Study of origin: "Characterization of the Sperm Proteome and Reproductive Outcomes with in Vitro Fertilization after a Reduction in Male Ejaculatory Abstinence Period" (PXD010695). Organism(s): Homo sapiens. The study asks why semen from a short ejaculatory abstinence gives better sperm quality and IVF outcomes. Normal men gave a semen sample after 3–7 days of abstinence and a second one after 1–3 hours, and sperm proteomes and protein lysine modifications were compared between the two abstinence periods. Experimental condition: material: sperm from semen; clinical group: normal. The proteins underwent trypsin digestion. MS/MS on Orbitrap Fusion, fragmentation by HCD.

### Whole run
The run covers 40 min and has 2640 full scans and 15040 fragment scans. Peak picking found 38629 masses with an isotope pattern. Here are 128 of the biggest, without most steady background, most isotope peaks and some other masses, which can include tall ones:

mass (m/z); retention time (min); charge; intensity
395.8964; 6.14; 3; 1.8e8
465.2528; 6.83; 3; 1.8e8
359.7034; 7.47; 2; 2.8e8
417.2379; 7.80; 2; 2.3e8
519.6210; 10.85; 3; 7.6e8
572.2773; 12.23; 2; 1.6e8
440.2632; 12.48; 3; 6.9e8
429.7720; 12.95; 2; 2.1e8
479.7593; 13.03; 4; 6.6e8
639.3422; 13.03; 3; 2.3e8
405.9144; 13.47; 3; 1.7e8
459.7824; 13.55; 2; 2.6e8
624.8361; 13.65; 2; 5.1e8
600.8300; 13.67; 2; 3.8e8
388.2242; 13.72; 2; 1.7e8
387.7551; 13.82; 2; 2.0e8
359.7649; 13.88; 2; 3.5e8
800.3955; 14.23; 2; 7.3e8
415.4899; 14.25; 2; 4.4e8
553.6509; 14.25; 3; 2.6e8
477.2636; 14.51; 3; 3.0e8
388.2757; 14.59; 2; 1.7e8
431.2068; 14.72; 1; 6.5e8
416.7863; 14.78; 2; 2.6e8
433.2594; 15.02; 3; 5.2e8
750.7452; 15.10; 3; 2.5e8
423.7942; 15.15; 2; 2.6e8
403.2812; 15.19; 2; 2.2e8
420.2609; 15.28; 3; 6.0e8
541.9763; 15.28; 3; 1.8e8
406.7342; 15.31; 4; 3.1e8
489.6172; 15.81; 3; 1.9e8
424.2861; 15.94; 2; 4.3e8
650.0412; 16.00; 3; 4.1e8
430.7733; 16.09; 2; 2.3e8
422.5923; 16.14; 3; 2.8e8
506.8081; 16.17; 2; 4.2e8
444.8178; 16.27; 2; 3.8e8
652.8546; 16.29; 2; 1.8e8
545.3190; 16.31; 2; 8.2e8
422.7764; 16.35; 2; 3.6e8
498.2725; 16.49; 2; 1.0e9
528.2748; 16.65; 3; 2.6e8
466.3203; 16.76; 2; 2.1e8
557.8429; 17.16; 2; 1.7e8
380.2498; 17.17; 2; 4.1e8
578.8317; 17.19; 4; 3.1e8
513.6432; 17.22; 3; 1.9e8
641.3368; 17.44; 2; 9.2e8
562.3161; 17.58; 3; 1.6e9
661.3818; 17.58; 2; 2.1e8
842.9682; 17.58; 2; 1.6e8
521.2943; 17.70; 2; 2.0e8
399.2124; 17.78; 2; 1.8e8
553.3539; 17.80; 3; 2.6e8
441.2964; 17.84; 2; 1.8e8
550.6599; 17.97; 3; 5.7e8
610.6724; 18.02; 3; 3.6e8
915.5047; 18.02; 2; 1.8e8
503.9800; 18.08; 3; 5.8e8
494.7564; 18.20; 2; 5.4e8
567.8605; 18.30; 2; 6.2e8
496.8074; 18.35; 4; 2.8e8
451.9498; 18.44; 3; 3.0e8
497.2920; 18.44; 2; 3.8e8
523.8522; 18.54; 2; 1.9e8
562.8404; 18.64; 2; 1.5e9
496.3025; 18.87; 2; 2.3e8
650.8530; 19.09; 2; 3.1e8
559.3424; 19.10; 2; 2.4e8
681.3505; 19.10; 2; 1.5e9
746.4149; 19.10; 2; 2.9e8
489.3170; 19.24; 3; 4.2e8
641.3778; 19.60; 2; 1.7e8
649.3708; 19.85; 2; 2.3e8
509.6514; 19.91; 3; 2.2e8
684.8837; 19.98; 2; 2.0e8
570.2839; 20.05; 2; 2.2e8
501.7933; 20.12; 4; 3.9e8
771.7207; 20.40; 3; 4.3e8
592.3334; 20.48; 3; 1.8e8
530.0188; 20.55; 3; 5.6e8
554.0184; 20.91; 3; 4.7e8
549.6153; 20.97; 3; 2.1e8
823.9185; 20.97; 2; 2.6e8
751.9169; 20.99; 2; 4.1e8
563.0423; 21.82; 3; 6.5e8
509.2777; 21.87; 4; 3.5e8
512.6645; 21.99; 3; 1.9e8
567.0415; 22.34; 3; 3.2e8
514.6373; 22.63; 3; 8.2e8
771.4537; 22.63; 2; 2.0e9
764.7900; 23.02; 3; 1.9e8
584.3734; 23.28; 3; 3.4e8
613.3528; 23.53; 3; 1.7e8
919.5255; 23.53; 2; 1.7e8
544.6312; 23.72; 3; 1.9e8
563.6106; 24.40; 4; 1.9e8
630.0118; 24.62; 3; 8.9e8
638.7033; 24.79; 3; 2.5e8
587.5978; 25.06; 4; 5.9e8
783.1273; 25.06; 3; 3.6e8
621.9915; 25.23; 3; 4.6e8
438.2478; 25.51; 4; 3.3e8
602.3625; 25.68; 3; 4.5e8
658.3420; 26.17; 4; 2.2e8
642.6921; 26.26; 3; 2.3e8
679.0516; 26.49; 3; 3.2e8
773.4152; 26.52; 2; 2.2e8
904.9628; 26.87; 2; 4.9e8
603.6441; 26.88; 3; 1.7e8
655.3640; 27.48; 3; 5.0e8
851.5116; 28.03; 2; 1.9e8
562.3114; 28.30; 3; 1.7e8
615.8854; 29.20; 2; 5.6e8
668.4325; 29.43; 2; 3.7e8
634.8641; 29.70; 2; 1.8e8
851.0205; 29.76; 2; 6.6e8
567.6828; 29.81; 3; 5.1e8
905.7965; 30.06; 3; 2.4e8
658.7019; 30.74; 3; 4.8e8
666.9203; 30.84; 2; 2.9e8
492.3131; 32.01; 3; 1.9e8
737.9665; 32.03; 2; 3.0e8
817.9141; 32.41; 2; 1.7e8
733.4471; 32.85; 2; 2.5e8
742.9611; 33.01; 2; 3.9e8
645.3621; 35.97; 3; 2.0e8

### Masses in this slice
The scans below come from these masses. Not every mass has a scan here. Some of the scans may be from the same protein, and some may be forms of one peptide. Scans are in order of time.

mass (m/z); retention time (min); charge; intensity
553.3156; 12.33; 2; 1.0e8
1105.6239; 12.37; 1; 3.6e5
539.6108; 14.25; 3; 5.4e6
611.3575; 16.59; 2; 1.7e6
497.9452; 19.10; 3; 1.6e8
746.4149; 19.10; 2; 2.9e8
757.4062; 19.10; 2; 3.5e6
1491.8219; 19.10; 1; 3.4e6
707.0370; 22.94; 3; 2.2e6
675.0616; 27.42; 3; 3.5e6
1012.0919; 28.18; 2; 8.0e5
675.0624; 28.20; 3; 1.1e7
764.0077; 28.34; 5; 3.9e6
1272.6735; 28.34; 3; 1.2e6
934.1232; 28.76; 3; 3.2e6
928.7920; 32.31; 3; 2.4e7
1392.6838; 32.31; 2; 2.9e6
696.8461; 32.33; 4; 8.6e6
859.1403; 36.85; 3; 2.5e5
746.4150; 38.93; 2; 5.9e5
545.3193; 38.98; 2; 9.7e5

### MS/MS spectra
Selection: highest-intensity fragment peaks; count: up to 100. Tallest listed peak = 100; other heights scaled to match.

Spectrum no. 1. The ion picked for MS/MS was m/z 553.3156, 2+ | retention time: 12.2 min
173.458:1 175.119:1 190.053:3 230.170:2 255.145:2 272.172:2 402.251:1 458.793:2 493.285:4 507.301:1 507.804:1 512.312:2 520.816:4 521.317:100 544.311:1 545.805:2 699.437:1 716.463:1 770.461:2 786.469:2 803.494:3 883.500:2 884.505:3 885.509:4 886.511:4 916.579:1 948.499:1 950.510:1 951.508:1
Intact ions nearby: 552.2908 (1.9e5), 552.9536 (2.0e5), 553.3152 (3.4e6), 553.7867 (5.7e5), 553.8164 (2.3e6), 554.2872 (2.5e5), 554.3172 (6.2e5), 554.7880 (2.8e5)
Marked peaks:
  521.32 parent-CH4SO^2
  190.05 b(1)
  803.49 y(5)
  770.46 b(5)-CH4SO
  786.47 y(5)-NH3
  458.79 y(6)^2
  230.17 intact tag
  255.15 y(2)-NH3
  272.17 y(2)
  175.12 y(1)
  544.31 parent-H2O^2
  916.58 y(6)
  699.44 y(4)-NH3
  716.46 y(4)
  402.25 y(5)^2
Putative peptide: (ac)-M(ox)ISSK(tmt)PR
Certainty: 90%
Source protein: Calcium-binding tyrosine phosphorylation-regulated protein (CABYR, O75952)

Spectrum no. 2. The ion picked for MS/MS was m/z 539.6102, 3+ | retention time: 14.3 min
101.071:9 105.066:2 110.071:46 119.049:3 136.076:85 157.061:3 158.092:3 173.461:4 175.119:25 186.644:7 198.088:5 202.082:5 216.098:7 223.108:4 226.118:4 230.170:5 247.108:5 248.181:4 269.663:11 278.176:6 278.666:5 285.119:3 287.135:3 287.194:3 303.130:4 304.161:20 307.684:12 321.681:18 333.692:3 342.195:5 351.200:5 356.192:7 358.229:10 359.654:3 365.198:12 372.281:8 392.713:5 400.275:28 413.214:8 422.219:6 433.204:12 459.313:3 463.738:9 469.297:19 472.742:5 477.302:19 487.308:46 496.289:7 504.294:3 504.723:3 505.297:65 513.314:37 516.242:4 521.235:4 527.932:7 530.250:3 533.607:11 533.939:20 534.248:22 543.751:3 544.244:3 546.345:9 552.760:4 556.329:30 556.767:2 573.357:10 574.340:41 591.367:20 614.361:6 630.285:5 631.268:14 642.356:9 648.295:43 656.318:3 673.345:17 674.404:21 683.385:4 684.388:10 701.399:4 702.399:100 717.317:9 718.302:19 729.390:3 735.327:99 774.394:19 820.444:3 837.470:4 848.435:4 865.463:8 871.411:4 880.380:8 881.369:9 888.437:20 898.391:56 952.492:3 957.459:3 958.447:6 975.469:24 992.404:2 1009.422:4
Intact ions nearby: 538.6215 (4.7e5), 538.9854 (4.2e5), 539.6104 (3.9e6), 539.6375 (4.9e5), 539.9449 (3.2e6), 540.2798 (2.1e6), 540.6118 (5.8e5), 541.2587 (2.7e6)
Marked peaks:
  505.30 b(3)
  110.07 Imm-H
  513.31 y(4)
  175.12 y(1)
  975.47 y(8)
  888.44 y(7)
  533.94 parent-NH3^3
  774.39 y(6)
  477.30 a(3)
  321.68 b(4)^2
  673.35 y(5)
  365.20 b(5)^2
  533.61 parent-H2O^3
  358.23 b(2)
  101.07 Imm-Q
  463.74 b(7)-H2O^2
  642.36 b(4)
  413.21 b(6)-H2O^2
  496.29 y(4)-NH3
  356.19 b(5)-H2O^2
  958.45 y(8)-NH3
  614.36 a(4)
  422.22 b(6)^2
  472.74 b(7)^2
  230.17 intact tag
  871.41 y(7)-NH3
  552.76 b(8)^2
  303.13 internal-SNT
  158.09 y(1)-NH3
  285.12 internal-SNT-H2O
  543.75 b(8)-H2O^2
  957.46 y(8)-H2O
  656.32 y(5)-NH3
  729.39 b(5)
  544.24 b(8)-NH3^2
  556.77 y(9)^2
Putative peptide: (tmt)-AGFHSNTC(cam)PQLR
Certainty: 99%
Source protein: Isoform 2 of Spermatogenesis-associated protein 24 (SPATA24, Q86W54-2)

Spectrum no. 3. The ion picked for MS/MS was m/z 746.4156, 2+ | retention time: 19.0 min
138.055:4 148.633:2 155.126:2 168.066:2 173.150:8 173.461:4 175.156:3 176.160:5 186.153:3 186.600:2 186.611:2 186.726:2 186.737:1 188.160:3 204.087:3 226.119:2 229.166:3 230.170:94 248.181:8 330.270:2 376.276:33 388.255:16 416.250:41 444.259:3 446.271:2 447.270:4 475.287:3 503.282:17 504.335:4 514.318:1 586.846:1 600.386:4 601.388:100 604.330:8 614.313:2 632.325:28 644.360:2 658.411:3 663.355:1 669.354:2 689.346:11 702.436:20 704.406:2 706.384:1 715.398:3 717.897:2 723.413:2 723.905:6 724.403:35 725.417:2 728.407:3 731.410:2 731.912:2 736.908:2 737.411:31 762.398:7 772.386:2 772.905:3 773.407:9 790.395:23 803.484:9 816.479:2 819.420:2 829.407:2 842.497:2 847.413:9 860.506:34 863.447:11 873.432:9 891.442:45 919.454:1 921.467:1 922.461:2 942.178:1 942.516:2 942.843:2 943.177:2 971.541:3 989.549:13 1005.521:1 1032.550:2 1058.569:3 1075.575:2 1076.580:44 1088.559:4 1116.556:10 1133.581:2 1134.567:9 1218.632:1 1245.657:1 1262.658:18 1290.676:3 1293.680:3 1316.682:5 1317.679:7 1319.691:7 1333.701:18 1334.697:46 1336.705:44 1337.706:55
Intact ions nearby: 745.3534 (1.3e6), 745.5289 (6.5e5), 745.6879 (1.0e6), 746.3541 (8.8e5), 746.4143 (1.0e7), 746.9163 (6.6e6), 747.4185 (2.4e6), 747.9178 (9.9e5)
Marked peaks:
  601.39 y(3)
  230.17 intact tag
  891.44 b(6)
  1076.58 y(8)
  416.25 b(1)
  860.51 y(6)
  376.28 y(1)
  737.41 parent-H2O^2
  632.33 b(3)
  790.40 b(5)
  702.44 y(4)
  503.28 b(2)
  388.26 a(1)
  989.55 y(7)
  689.35 b(4)
  863.45 a(6)
  1116.56 b(8)
  873.43 b(6)-H2O
  803.48 y(5)
  604.33 a(3)
  762.40 a(5)
  504.34 y(2)
  1088.56 a(8)
  475.29 a(2)
  971.54 y(7)-H2O
  1058.57 y(8)-H2O
  614.31 b(3)-H2O
  772.39 b(5)-H2O
  226.12 internal-PQ
  842.50 y(6)-H2O
Putative peptide: (tmt)-WSEGTTPQK(tmt)
Certainty: 99%
Source protein: Calcium-binding tyrosine phosphorylation-regulated protein (CABYR, O75952)

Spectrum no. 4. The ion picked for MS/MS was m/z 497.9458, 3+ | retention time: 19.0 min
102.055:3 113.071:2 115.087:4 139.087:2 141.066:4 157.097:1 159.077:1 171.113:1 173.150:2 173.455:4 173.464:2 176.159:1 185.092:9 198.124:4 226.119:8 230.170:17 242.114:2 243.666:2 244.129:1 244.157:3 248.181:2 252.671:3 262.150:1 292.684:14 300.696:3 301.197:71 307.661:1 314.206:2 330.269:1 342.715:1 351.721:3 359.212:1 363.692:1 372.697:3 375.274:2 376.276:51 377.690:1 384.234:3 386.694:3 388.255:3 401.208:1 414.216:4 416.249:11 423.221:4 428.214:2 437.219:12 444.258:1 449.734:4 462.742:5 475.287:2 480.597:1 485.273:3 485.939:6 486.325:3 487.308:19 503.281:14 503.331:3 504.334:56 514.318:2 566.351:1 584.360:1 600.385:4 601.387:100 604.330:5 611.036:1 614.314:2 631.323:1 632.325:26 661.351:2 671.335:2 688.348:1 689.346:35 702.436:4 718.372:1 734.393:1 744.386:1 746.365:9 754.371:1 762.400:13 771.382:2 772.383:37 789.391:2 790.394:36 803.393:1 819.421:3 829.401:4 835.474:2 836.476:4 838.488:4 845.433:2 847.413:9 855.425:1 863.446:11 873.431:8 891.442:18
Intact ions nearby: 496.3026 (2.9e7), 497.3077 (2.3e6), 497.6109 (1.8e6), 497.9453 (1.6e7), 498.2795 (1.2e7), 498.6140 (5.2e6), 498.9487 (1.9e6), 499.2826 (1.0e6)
The same neutral mass as scan 3, at another charge and at about the same time. Shared peaks include scan 3's b(3), b(4), b(5), b(6), y(1), y(2), y(3) and y(4).
Marked peaks:
  601.39 y(3)
  301.20 y(3)^2
  504.33 y(2)
  376.28 y(1)
  772.38 b(5)-H2O
  790.39 b(5)
  689.35 b(4)
  632.33 b(3)
  487.31 y(2)-NH3
  891.44 b(6)
  230.17 intact tag
  292.68 y(3)-NH3^2
  503.28 b(2)
  762.40 a(5)
  416.25 b(1)
  863.45 a(6)
  873.43 b(6)-H2O
  226.12 internal-PQ
  604.33 a(3)
  702.44 y(4)
  198.12 internal-PQ-CO
  141.07 internal-GT-H2O
  244.16 y(2)-NH3^2
  351.72 y(4)^2
  485.27 b(2)-H2O
  252.67 y(2)^2
  486.33 y(2)-H2O
  388.26 a(1)
  102.06 Imm-E
  614.31 b(3)-H2O
  428.21 internal-TTPQ
  671.34 b(4)-H2O
  661.35 a(4)
  475.29 a(2)
  584.36 y(3)-NH3
  159.08 internal-GT
  342.72 y(4)-H2O^2
Putative peptide: (tmt)-WSEGTTPQK(tmt)
Certainty: 99%
Source protein: Calcium-binding tyrosine phosphorylation-regulated protein (CABYR, O75952)

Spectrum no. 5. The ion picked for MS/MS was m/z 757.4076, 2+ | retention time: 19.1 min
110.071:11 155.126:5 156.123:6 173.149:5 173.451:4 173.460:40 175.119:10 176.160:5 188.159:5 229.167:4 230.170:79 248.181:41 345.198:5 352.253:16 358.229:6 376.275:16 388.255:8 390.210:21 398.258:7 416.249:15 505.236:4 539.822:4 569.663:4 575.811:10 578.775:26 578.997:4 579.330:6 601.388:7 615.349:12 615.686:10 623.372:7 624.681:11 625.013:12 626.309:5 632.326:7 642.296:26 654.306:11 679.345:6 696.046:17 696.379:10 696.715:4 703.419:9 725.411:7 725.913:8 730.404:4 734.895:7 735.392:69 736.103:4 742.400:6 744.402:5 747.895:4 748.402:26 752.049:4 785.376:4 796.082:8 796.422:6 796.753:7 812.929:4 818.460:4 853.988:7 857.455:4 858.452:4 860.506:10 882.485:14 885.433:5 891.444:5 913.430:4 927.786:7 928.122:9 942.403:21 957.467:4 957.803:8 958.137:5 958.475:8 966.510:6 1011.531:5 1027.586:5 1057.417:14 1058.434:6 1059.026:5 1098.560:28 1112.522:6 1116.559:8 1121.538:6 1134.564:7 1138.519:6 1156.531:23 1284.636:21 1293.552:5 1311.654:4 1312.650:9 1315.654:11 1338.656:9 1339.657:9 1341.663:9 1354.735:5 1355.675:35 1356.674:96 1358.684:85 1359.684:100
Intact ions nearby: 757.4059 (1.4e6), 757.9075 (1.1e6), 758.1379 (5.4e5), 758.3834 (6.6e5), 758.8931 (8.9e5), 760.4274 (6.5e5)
Marked peaks:
  230.17 intact tag
  1098.56 y(8)
  748.40 parent-H2O^2
  376.28 y(1)
  416.25 b(1)
  654.31 b(3)
  860.51 y(6)
  388.26 a(1)
  601.39 y(3)
  1011.53 y(7)
  626.31 a(3)
  885.43 a(6)
  913.43 b(6)
Putative peptide: (tmt)-WSEGTTPQK(tmt) plus a sodium ion in place of a proton (+21.982 Da), site not determined
Certainty: 40%
Lower-ranked matches: none of these, 60%
Source protein: Calcium-binding tyrosine phosphorylation-regulated protein (CABYR, O75952), if the peptide is right

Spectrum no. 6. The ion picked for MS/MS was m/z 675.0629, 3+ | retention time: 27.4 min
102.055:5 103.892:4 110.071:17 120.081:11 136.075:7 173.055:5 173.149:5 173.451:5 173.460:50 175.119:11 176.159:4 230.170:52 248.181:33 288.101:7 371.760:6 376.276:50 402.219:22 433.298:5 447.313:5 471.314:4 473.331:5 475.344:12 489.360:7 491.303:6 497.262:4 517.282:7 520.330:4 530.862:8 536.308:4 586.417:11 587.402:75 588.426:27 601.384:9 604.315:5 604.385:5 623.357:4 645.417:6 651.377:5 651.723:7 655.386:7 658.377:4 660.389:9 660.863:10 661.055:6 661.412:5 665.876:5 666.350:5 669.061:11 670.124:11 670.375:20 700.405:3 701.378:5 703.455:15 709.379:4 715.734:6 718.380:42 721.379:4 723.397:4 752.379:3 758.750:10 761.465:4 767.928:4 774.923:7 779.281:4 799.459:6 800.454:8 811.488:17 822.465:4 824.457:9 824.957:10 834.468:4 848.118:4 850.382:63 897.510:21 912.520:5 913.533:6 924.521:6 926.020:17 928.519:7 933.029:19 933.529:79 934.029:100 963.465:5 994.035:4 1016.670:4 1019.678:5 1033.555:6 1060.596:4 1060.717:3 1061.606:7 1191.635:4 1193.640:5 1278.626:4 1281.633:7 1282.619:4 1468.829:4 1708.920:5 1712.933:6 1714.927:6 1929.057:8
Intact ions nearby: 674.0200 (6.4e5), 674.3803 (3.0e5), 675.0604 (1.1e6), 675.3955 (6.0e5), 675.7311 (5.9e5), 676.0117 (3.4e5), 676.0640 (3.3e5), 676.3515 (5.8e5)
Marked peaks:
  587.40 y(6)^2
  850.38 b(6)
  230.17 intact tag
  376.28 y(1)
  718.38 b(9)^2
  588.43 y(3)
  402.22 b(2)
  811.49 y(10)^2
  703.46 y(4)
  475.34 y(2)
  669.06 parent-H2O^3
  660.86 b(8)^2
  824.96 b(11)^2 13C
  824.46 b(11)^2
  530.86 y(5)^2
  774.92 b(10)^2
  963.47 b(7)
  604.32 b(4)
  709.38 b(9)-H2O^2
  1060.72 y(5)
Putative peptide: (tmt)-GN(deam)TTMDIK(tmt)DLVK(tmt)
Certainty: 98%
Source protein: Calcium-binding tyrosine phosphorylation-regulated protein (CABYR, O75952)

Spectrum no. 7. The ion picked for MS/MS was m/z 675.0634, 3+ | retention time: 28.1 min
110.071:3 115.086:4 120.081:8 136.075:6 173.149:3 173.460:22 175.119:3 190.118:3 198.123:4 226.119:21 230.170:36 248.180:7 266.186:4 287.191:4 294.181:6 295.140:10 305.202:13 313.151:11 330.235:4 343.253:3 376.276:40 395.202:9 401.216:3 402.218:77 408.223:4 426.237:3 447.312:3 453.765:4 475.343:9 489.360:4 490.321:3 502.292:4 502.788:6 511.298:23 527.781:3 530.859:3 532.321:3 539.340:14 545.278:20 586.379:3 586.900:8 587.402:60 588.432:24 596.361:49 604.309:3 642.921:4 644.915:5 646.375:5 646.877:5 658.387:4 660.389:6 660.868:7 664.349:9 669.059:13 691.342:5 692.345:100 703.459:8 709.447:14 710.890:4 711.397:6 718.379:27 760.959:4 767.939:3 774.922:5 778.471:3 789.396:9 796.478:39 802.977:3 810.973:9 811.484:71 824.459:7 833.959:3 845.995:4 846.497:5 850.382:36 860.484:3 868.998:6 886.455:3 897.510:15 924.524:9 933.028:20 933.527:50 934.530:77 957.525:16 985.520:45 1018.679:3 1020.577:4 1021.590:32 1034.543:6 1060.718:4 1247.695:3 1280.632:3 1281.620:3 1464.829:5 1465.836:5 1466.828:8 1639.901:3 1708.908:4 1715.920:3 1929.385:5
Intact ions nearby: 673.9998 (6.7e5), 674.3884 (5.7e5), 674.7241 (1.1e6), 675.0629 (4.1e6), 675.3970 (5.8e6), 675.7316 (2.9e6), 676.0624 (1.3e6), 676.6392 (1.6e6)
The same precursor as scan 6. The peaks in common include that scan's y(1), y(2), y(3), y(4), y(5), y(5)^2, y(6)^2 and y(10)^2.
Marked peaks:
  402.22 b(2)
  811.48 y(10)^2
  587.40 y(6)^2
  376.28 y(1)
  230.17 intact tag
  850.38 b(6)
  718.38 b(9)^2
  588.43 y(3)
  669.06 parent-H2O^3
  475.34 y(2)
  703.46 y(4)
  824.46 b(11)^2
  660.87 b(8)^2
  869.00 y(11)^2
  644.92 y(7)^2
  774.92 b(10)^2
  760.96 y(9)^2
  287.19 b(1)
  1060.72 y(5)
  586.38 internal-DIK(tmt)
  530.86 y(5)^2
  860.48 y(11)-NH3^2
  802.98 y(10)-NH3^2
  604.31 b(4)
Putative peptide: (tmt)-GN(deam)TTMDIK(tmt)DLVK(tmt)
Certainty: 99%
Source protein: Calcium-binding tyrosine phosphorylation-regulated protein (CABYR, O75952)

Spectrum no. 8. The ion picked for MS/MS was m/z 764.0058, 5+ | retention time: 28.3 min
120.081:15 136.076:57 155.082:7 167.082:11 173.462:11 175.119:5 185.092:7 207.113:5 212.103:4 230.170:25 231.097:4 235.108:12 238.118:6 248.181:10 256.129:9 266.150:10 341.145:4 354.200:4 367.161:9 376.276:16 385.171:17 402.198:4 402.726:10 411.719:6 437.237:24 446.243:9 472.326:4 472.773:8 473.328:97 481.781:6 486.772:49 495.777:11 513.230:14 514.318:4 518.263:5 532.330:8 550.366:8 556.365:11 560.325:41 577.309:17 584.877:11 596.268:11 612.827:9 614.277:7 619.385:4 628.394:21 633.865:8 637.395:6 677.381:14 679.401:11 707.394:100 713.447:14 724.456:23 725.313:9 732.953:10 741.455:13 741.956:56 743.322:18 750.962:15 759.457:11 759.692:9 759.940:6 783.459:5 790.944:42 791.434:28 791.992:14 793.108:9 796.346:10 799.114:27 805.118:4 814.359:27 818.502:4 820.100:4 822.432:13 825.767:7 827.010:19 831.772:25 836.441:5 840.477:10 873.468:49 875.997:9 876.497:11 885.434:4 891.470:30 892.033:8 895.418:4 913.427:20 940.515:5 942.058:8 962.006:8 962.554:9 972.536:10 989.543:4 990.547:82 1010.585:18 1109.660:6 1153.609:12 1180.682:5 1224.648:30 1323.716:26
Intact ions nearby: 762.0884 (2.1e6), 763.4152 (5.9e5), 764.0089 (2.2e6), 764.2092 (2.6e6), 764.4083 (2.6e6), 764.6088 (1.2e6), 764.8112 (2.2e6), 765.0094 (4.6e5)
Marked peaks:
  707.39 b(4)
  473.33 y(2)
  990.55 b(7)
  136.08 Imm-Y
  741.96 y(11)-H3PO4^2
  873.47 b(6)-H2O
  790.94 y(11)^2
  560.33 b(3)
  1224.65 b(9)
  891.47 b(6)
  1323.72 b(10)
  230.17 intact tag
  831.77 y(20)^3
  724.46 y(5)-H3PO4
  628.39 y(8)-H3PO4^2
  827.01 y(13)-H3PO4^2
  385.17 internal-PGTE
  376.28 y(1)
  120.08 Imm-F
  513.23 internal-PGTEQ
  677.38 y(8)^2
  713.45 y(10)-H3PO4^2
  822.43 y(5)
  1153.61 b(8)
  235.11 internal-YA
  556.37 y(3)-H3PO4
  876.50 y(13)^2 13C
  584.88 y(7)-H3PO4^2
  167.08 internal-PS-H2O
  679.40 a(4)
  972.54 b(7)-H2O
  840.48 y(12)^2
  876.00 y(13)^2
  962.55 a(7)
  256.13 internal-PGT
  633.87 y(7)^2
  942.06 y(15)-H3PO4^2
  532.33 a(3)
  614.28 internal-PGTEQT
  155.08 internal-PG
  185.09 internal-PS
  411.72 y(5)^2
  238.12 internal-PGT-H2O
  207.11 internal-YA-CO
  940.52 y(14)^2
  518.26 internal-PSVYA
  231.10 internal-TE
Putative peptide: (tmt)-TTQFPSVYAVPGTEQTEAVGGLSSK(tmt)PAT(ph)PK(tmt)
Certainty: 99%
Source protein: Calcium-binding tyrosine phosphorylation-regulated protein (CABYR, O75952)

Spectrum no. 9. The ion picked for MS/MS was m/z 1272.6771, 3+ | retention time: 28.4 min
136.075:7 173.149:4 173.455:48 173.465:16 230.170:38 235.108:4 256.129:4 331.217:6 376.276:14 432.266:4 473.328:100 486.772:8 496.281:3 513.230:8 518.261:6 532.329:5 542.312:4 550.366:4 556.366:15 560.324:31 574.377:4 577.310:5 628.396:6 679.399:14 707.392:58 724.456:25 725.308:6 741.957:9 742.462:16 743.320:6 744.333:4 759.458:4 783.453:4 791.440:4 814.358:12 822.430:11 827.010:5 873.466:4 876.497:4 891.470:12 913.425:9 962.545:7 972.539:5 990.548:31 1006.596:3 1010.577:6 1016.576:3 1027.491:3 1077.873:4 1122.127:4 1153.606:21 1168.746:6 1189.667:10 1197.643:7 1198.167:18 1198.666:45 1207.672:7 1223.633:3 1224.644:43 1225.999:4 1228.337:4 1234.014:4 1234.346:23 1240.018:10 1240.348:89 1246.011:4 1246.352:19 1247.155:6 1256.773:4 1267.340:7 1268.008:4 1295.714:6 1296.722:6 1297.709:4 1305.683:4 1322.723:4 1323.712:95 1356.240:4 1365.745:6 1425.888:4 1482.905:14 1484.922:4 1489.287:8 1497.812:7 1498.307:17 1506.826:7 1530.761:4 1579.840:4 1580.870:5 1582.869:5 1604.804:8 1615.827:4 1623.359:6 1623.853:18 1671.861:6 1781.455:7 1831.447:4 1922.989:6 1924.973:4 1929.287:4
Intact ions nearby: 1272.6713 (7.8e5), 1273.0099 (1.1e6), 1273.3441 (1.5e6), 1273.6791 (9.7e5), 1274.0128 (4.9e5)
The same neutral mass and time as scan 8, whose b(4), b(6), b(7), b(8), b(9), b(10), y(2) and y(5) recur. So this is probably the same peptide, though this scan can't settle it alone.
Marked peaks: none
Putative peptide: none found

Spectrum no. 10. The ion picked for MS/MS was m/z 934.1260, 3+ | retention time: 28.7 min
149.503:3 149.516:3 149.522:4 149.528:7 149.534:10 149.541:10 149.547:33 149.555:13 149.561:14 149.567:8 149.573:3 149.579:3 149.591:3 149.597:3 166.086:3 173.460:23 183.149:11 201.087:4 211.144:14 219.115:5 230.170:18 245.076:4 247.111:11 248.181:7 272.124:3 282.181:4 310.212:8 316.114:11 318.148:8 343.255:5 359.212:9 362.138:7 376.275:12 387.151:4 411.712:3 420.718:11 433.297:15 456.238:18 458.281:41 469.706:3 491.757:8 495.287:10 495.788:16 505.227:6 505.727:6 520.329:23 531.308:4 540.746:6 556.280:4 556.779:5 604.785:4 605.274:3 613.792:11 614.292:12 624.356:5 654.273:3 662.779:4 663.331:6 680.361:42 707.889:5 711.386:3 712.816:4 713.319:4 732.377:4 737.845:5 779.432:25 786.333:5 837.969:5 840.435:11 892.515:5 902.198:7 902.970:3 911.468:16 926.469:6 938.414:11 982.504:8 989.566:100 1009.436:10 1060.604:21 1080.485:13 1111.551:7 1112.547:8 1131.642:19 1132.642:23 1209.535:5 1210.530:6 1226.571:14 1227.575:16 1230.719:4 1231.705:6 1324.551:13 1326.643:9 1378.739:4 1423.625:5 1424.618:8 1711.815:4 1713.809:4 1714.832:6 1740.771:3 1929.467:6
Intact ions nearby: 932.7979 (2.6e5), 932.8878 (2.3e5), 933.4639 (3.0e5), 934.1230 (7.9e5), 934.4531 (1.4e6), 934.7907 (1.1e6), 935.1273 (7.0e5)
Marked peaks:
  989.57 y(7)
  680.36 y(4)
  458.28 b(2)
  779.43 y(5)
  1132.64 y(9) 13C
  520.33 y(3)
  1060.60 y(8)
  1131.64 y(9)
  230.17 intact tag
  1227.58 b(10)-H3PO4 13C
  911.47 b(7)-H3PO4
  433.30 y(2)
  211.14 internal-PL
  1226.57 b(10)-H3PO4
  1324.55 b(10)
  1080.49 b(8)
  376.28 y(1)
  316.11 internal-AED
  938.41 b(6)
  840.44 b(6)-H3PO4
  183.15 internal-PL-CO
  247.11 internal-VM(ox)
  1009.44 b(7)
  495.29 y(7)^2
  359.21 b(1)
  1424.62 b(11) 13C
  318.15 internal-M(ox)VA
  982.50 b(8)-H3PO4
  310.21 internal-PLV
  1112.55 b(9)-H3PO4 13C
  362.14 internal-DVM(ox)
  1111.55 b(9)-H3PO4
  663.33 y(4)-NH3
  1210.53 b(9) 13C
  892.52 y(6)
  219.12 internal-VM(ox)-CO
  1209.54 b(9)
  624.36 b(4)-H3PO4
  1423.63 b(11)
  387.15 internal-AAED
  1713.81 b(15)-H3PO4
  282.18 internal-APL
  245.08 internal-ED
  1230.72 y(10)
  201.09 internal-EA
  711.39 b(5)-H3PO4
  272.12 internal-EAA
  1740.77 b(14)
Putative peptide: (tmt)-EVPS(ph)SEAAEDVM(ox)VAAPLVC(cam)SGK(tmt)
Certainty: 65%
Lower-ranked matches: (tmt)-EVPSS(ph)EAAEDVM(ox)VAAPLVC(cam)SGK(tmt), 35%
Positional isomers that this scan does not fully resolve.
Source protein: Calcium-binding tyrosine phosphorylation-regulated protein (CABYR, O75952)

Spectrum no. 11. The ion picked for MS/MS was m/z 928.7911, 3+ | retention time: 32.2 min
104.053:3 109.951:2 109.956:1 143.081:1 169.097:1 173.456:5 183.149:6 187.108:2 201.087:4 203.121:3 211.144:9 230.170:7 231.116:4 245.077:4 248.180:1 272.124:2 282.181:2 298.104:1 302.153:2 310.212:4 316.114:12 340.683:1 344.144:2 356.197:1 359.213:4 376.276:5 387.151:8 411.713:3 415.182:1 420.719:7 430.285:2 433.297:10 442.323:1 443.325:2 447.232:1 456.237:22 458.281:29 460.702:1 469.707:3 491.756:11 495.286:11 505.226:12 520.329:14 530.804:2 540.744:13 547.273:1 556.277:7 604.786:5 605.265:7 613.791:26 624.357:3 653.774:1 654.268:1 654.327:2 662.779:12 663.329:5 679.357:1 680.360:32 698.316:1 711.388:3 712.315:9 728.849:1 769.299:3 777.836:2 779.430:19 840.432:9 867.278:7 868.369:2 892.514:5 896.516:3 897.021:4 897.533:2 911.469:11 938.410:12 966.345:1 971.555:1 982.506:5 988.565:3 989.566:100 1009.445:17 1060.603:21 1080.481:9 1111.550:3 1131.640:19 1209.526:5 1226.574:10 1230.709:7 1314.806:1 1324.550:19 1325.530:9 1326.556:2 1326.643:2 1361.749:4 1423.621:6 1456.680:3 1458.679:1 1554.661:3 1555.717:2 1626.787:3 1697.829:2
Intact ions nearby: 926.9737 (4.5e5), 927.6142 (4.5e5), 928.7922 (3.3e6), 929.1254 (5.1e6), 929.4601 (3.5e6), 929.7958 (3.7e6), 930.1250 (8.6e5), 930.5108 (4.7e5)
Marked peaks:
  989.57 y(7)
  680.36 y(4)
  458.28 b(2)
  1060.60 y(8)
  1324.55 b(10)
  1131.64 y(9)
  779.43 y(5)
  1009.45 b(7)
  520.33 y(3)
  938.41 b(6)
  316.11 internal-AED
  495.29 y(7)^2
  911.47 b(7)-H3PO4
  1226.57 b(10)-H3PO4
  433.30 y(2)
  211.14 internal-PL
  840.43 b(6)-H3PO4
  1080.48 b(8)
  387.15 internal-AAED
  1230.71 y(10)
  230.17 intact tag
  183.15 internal-PL-CO
  1423.62 b(11)
  376.28 y(1)
  892.51 y(6)
  663.33 y(4)-NH3
  1209.53 b(9)
  982.51 b(8)-H3PO4
  310.21 internal-PLV
  1361.75 y(11)
  359.21 b(1)
  245.08 internal-ED
  201.09 internal-EA
  231.12 internal-VM
  1456.68 b(12)-H3PO4
  203.12 internal-VM-CO
  1554.66 b(12)
  624.36 b(4)-H3PO4
  1111.55 b(9)-H3PO4
  1626.79 b(14)-H3PO4
  711.39 b(5)-H3PO4
  104.05 Imm-M
  1697.83 b(15)-H3PO4
  530.80 y(8)^2
  430.29 a(2)
  302.15 internal-MVA
  282.18 internal-APL
  344.14 internal-EDV
  272.12 internal-EAA
  169.10 internal-AP
  340.68 y(4)^2
  971.56 y(7)-H2O
  298.10 internal-AED-H2O
  415.18 internal-AEDV
  143.08 internal-AA
Putative peptide: (tmt)-EVPS(ph)SEAAEDVMVAAPLVC(cam)SGK(tmt)
Certainty: 70%
Lower-ranked matches: (tmt)-EVPSS(ph)EAAEDVMVAAPLVC(cam)SGK(tmt), 25%
Positional isomers that this scan does not fully resolve.
Source protein: Calcium-binding tyrosine phosphorylation-regulated protein (CABYR, O75952)

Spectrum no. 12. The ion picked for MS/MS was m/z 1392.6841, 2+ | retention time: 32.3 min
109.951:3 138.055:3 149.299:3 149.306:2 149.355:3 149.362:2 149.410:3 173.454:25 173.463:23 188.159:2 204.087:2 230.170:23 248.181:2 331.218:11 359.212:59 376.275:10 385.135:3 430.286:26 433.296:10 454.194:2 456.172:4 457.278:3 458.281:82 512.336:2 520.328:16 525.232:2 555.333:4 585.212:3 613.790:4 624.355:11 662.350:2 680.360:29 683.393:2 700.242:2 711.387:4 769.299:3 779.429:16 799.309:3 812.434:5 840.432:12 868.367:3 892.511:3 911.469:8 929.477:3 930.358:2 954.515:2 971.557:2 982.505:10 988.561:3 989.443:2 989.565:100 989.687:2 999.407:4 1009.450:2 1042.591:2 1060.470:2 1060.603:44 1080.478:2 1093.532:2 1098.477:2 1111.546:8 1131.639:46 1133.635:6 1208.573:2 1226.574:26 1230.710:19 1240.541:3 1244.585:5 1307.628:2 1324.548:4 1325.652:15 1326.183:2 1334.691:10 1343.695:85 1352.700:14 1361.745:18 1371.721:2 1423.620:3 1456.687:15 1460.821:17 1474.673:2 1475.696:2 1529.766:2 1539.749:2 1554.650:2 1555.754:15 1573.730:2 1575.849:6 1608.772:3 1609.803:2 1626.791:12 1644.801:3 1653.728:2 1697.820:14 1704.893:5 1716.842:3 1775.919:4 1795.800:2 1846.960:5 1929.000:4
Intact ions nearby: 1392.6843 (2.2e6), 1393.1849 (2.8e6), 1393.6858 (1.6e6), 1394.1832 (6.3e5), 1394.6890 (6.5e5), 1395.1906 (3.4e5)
Marked peaks:
  989.57 y(7)
  1343.70 parent-H3PO4^2
  458.28 b(2)
  359.21 b(1)
  1131.64 y(9)
  1060.60 y(8)
  680.36 y(4)
  430.29 a(2)
  1226.57 b(10)-H3PO4
  230.17 intact tag
  1230.71 y(10)
  1361.75 y(11)
  1460.82 y(12)
  779.43 y(5)
  520.33 y(3)
  1325.65 b(11)-H3PO4
  1456.69 b(12)-H3PO4
  1555.75 b(13)-H3PO4
  1697.82 b(15)-H3PO4
  1626.79 b(14)-H3PO4
  840.43 b(6)-H3PO4
  624.36 b(4)-H3PO4
  331.22 a(1)
  433.30 y(2)
  376.28 y(1)
  982.51 b(8)-H3PO4
  911.47 b(7)-H3PO4
  1111.55 b(9)-H3PO4
  1575.85 y(13)
  1846.96 y(16)
  1704.89 y(14)
  1775.92 y(15)
  711.39 b(5)-H3PO4
  555.33 b(3)
  1324.55 b(10)
  892.51 y(6)
  1423.62 b(11)
  1653.73 b(13)
  1795.80 b(15)
  971.56 y(7)-H2O
  1080.48 b(8)
  1009.45 b(7)
  1554.65 b(12)
  1042.59 y(8)-H2O
  662.35 y(4)-H2O
Putative peptide: (tmt)-EVPS(ph)SEAAEDVMVAAPLVC(cam)SGK(tmt)
Certainty: 60%
Lower-ranked matches: (tmt)-EVPSS(ph)EAAEDVMVAAPLVC(cam)SGK(tmt), 40%
Positional isomers that this scan does not fully resolve.
Source protein: Calcium-binding tyrosine phosphorylation-regulated protein (CABYR, O75952)

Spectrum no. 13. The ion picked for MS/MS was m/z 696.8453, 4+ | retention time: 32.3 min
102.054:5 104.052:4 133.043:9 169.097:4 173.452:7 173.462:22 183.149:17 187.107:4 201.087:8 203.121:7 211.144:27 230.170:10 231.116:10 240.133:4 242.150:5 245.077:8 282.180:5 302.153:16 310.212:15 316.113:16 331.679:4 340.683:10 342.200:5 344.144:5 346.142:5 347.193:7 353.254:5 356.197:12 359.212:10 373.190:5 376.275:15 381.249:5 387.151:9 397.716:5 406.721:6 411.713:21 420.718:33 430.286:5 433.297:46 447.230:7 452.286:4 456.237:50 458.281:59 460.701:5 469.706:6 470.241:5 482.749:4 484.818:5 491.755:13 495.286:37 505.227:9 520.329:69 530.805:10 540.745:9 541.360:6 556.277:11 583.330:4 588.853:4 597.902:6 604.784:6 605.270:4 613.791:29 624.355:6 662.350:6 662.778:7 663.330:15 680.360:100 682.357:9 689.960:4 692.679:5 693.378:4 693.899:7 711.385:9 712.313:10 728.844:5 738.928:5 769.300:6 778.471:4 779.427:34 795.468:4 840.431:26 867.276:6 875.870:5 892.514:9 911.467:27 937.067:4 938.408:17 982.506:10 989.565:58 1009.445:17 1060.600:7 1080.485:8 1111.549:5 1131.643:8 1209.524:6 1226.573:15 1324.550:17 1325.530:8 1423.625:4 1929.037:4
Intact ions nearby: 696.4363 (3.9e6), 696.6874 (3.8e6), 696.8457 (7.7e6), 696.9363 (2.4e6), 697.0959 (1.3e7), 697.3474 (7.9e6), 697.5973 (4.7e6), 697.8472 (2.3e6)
Marked peaks:
  680.36 y(4)
  520.33 y(3)
  458.28 b(2)
  989.57 y(7)
  433.30 y(2)
  495.29 y(7)^2
  779.43 y(5)
  911.47 b(7)-H3PO4
  211.14 internal-PL
  840.43 b(6)-H3PO4
  183.15 internal-PL-CO
  1009.45 b(7)
  938.41 b(6)
  1324.55 b(10)
  316.11 internal-AED
  302.15 internal-MVA
  376.28 y(1)
  1226.57 b(10)-H3PO4
  663.33 y(4)-NH3
  310.21 internal-PLV
  231.12 internal-VM
  230.17 intact tag
  982.51 b(8)-H3PO4
  530.81 y(8)^2
  359.21 b(1)
  340.68 y(4)^2
  387.15 internal-AAED
  892.51 y(6)
  133.04 Imm-C(cam)
  711.39 b(5)-H3PO4
  1131.64 y(9)
  201.09 internal-EA
  245.08 internal-ED
  1080.49 b(8)
  1060.60 y(8)
  203.12 internal-VM-CO
  1209.52 b(9)
  624.36 b(4)-H3PO4
  662.35 y(4)-H2O
  102.05 Imm-E
  346.14 internal-DVM
  373.19 internal-LVC(cam)
  282.18 internal-APL
  430.29 a(2)
  242.15 internal-VAA
  381.25 internal-APLV
  1111.55 b(9)-H3PO4
  344.14 internal-EDV
  470.24 internal-PLVC(cam)
  1423.63 b(11)
  104.05 Imm-M
  240.13 internal-AAP
  169.10 internal-AP
  331.68 y(4)-H2O^2
Putative peptide: (tmt)-EVPS(ph)SEAAEDVMVAAPLVC(cam)SGK(tmt)
Certainty: 80%
Lower-ranked matches: (tmt)-EVPSS(ph)EAAEDVMVAAPLVC(cam)SGK(tmt), 15%
Positional isomers that this scan does not fully resolve.
Source protein: Calcium-binding tyrosine phosphorylation-regulated protein (CABYR, O75952)

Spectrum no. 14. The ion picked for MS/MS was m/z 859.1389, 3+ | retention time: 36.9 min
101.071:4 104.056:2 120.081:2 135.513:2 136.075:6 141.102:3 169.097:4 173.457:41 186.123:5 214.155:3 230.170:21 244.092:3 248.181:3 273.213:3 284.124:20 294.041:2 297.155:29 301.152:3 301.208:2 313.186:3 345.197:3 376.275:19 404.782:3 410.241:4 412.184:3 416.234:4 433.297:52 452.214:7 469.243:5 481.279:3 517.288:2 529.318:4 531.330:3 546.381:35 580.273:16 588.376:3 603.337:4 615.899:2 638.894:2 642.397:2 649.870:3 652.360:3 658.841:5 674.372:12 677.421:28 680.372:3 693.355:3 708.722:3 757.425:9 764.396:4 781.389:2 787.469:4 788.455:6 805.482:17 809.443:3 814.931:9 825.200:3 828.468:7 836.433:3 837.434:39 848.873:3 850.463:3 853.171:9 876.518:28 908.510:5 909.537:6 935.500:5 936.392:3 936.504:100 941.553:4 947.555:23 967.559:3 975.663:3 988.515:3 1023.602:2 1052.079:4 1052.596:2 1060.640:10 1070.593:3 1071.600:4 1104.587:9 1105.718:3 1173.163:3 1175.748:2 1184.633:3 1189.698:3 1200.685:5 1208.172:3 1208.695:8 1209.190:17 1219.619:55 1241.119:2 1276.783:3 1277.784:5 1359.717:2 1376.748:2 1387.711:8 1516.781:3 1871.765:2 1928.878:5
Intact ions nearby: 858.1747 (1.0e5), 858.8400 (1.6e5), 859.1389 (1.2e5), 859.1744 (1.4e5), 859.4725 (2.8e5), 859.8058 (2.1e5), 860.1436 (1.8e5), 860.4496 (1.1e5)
Marked peaks:
  936.50 b(6)
  1219.62 b(9)
  433.30 y(2)
  837.43 b(5)
  546.38 y(3)
  297.16 internal-PAQ
  876.52 y(6)
  677.42 y(4)
  947.56 y(7)
  230.17 intact tag
  284.12 internal-PAD
  376.28 y(1)
  805.48 y(5)
  580.27 internal-PADPAQ
  674.37 b(4)
  1060.64 y(8)
  1104.59 b(8)
  1387.71 b(11)
  452.21 internal-PADPA
  136.08 Imm-Y
  788.46 y(5)-NH3
  908.51 a(6)
  169.10 internal-PA
  410.24 internal-PAQL
  603.34 b(3)
  101.07 Imm-Q
  481.28 internal-PAQLA
  141.10 internal-PA-CO
  809.44 a(5)
  313.19 internal-AQL
  412.18 internal-DPAQ
  1359.72 a(11)
  120.08 Imm-F
Putative peptide: (tmt)-PEFAYVPADPAQLAAQMLGK(tmt)
Certainty: 99%
Source protein: Calcium-binding tyrosine phosphorylation-regulated protein (CABYR, O75952)

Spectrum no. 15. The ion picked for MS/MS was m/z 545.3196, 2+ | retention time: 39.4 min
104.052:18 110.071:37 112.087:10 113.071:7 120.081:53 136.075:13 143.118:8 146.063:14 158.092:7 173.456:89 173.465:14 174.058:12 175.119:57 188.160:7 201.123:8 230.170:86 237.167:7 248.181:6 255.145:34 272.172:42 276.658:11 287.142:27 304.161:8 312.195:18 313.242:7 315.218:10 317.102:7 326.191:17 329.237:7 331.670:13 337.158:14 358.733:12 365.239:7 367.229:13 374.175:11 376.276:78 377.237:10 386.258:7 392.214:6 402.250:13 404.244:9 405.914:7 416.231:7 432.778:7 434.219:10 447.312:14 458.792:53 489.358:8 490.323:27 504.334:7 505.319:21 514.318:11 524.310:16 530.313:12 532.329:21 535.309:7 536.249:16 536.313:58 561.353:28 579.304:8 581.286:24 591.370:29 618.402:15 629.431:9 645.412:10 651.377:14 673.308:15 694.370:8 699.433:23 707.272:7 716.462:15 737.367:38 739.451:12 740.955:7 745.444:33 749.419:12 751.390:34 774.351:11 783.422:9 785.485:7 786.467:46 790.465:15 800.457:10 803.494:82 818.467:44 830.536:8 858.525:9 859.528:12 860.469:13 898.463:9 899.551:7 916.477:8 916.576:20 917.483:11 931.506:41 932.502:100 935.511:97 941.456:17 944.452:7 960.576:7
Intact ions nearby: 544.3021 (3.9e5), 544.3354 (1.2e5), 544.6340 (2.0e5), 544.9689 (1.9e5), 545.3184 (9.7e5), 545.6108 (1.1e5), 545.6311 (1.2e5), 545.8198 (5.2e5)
Against scan 1, this peptide measures about 15.99 Da lighter. The peaks in common include that scan's y(1), y(2), y(4), y(5), y(5)^2, y(6) and y(6)^2. Shifted by that mass: scan 1's b(1) to 174.06.
Marked peaks:
  230.17 intact tag
  803.49 y(5)
  536.31 parent-H2O^2
  175.12 y(1)
  458.79 y(6)^2
  786.47 y(5)-NH3
  818.47 b(5)
  272.17 y(2)
  255.15 y(2)-NH3
  287.14 b(2)
  699.43 y(4)-NH3
  532.33 internal-SSK(tmt)
  916.58 y(6)
  104.05 Imm-M
  716.46 y(4)
  790.47 a(5)
  146.06 a(1)
  402.25 y(5)^2
  174.06 b(1)
  358.73 y(4)^2
  514.32 internal-SSK(tmt)-H2O
  374.18 b(3)
  645.41 internal-ISSK(tmt)
  112.09 Imm-R-NH3
  800.46 b(5)-H2O
  629.43 y(3)
  899.55 y(6)-NH3
  158.09 y(1)-NH3
  785.49 y(5)-H2O
Putative peptide: (ac)-MISSK(tmt)PR
Certainty: 99%
Source protein: Calcium-binding tyrosine phosphorylation-regulated protein (CABYR, O75952)

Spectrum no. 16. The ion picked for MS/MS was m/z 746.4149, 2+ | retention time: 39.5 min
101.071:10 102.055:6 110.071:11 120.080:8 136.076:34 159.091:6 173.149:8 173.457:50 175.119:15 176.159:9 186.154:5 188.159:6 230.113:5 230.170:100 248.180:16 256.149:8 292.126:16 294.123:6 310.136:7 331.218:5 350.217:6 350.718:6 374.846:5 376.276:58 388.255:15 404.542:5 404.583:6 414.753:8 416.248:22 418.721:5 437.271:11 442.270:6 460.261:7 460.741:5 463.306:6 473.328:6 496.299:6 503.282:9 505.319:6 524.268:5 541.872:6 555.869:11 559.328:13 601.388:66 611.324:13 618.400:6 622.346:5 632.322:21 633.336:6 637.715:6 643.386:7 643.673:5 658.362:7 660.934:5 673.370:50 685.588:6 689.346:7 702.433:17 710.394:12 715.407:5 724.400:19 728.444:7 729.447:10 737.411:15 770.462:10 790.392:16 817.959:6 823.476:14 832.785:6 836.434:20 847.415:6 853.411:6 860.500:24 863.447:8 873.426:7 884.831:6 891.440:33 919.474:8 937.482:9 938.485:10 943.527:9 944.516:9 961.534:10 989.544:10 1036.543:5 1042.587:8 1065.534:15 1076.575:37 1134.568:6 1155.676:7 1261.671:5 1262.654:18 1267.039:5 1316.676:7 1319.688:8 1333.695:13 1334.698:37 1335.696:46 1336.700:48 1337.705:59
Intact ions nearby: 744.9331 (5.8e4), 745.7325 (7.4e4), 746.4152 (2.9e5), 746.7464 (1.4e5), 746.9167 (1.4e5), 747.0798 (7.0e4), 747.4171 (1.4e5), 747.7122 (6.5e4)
Same neutral mass as scan 4, at another charge, but 20 min later. The peaks in common include that scan's b(2), b(3), b(4), b(5), b(6), y(1), y(3) and y(4).
Marked peaks:
  230.17 intact tag
  601.39 y(3)
  376.28 y(1)
  1076.58 y(8)
  891.44 b(6)
  860.50 y(6)
  416.25 b(1)
  632.32 b(3)
  702.43 y(4)
  790.39 b(5)
  388.26 a(1)
  737.41 parent-H2O^2
  989.54 y(7)
  101.07 Imm-Q
  503.28 b(2)
  863.45 a(6)
  873.43 b(6)-H2O
  689.35 b(4)
  159.09 Imm-W
  102.06 Imm-E
Putative peptide: (tmt)-WSEGTTPQK(tmt)
Certainty: 99%
Source protein: Calcium-binding tyrosine phosphorylation-regulated protein (CABYR, O75952)

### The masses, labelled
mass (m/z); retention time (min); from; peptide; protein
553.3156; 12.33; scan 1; (ac)-M(ox)ISSK(tmt)PR; CABYR
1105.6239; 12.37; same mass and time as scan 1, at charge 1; (ac)-M(ox)ISSK(tmt)PR; CABYR
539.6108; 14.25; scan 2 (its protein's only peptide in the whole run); (tmt)-AGFHSNTC(cam)PQLR; SPATA24 (rests on one peptide)
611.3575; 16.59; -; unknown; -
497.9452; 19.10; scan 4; (tmt)-WSEGTTPQK(tmt); CABYR
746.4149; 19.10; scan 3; (tmt)-WSEGTTPQK(tmt); CABYR
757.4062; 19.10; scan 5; (tmt)-WSEGTTPQK(tmt) with a sodium ion in place of a proton (+21.982 Da) (unlocalised) (only a guess); CABYR, if the peptide is right
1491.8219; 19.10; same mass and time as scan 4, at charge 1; (tmt)-WSEGTTPQK(tmt); CABYR
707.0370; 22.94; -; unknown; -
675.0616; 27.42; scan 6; (tmt)-GN(deam)TTMDIK(tmt)DLVK(tmt); CABYR
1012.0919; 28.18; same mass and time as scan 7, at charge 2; (tmt)-GN(deam)TTMDIK(tmt)DLVK(tmt); CABYR
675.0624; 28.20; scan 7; (tmt)-GN(deam)TTMDIK(tmt)DLVK(tmt); CABYR
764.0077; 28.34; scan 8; (tmt)-TTQFPSVYAVPGTEQTEAVGGLSSK(tmt)PAT(ph)PK(tmt); CABYR
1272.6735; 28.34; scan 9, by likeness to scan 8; (tmt)-TTQFPSVYAVPGTEQTEAVGGLSSK(tmt)PAT(ph)PK(tmt); CABYR
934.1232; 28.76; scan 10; (tmt)-EVPS(ph)SEAAEDVM(ox)VAAPLVC(cam)SGK(tmt) (site uncertain); CABYR
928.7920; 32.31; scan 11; (tmt)-EVPS(ph)SEAAEDVMVAAPLVC(cam)SGK(tmt) (site uncertain); CABYR
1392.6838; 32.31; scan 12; (tmt)-EVPS(ph)SEAAEDVMVAAPLVC(cam)SGK(tmt) (site uncertain); CABYR
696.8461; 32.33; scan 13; (tmt)-EVPS(ph)SEAAEDVMVAAPLVC(cam)SGK(tmt) (site uncertain); CABYR
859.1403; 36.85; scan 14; (tmt)-PEFAYVPADPAQLAAQMLGK(tmt); CABYR
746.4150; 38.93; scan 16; (tmt)-WSEGTTPQK(tmt); CABYR
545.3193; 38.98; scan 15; (ac)-MISSK(tmt)PR; CABYR

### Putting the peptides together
- Scans 1, 3, 4, 6, 7, 8, 10, 11, 12, 13, 14, 15 and 16: 6 peptides of Calcium-binding tyrosine phosphorylation-regulated protein (CABYR, O75952). These scans cover residues 1-7, 49-60, 70-78, 119-148, 163-182 and 208-229 of its 493 residues. Scan 5 may belong here too.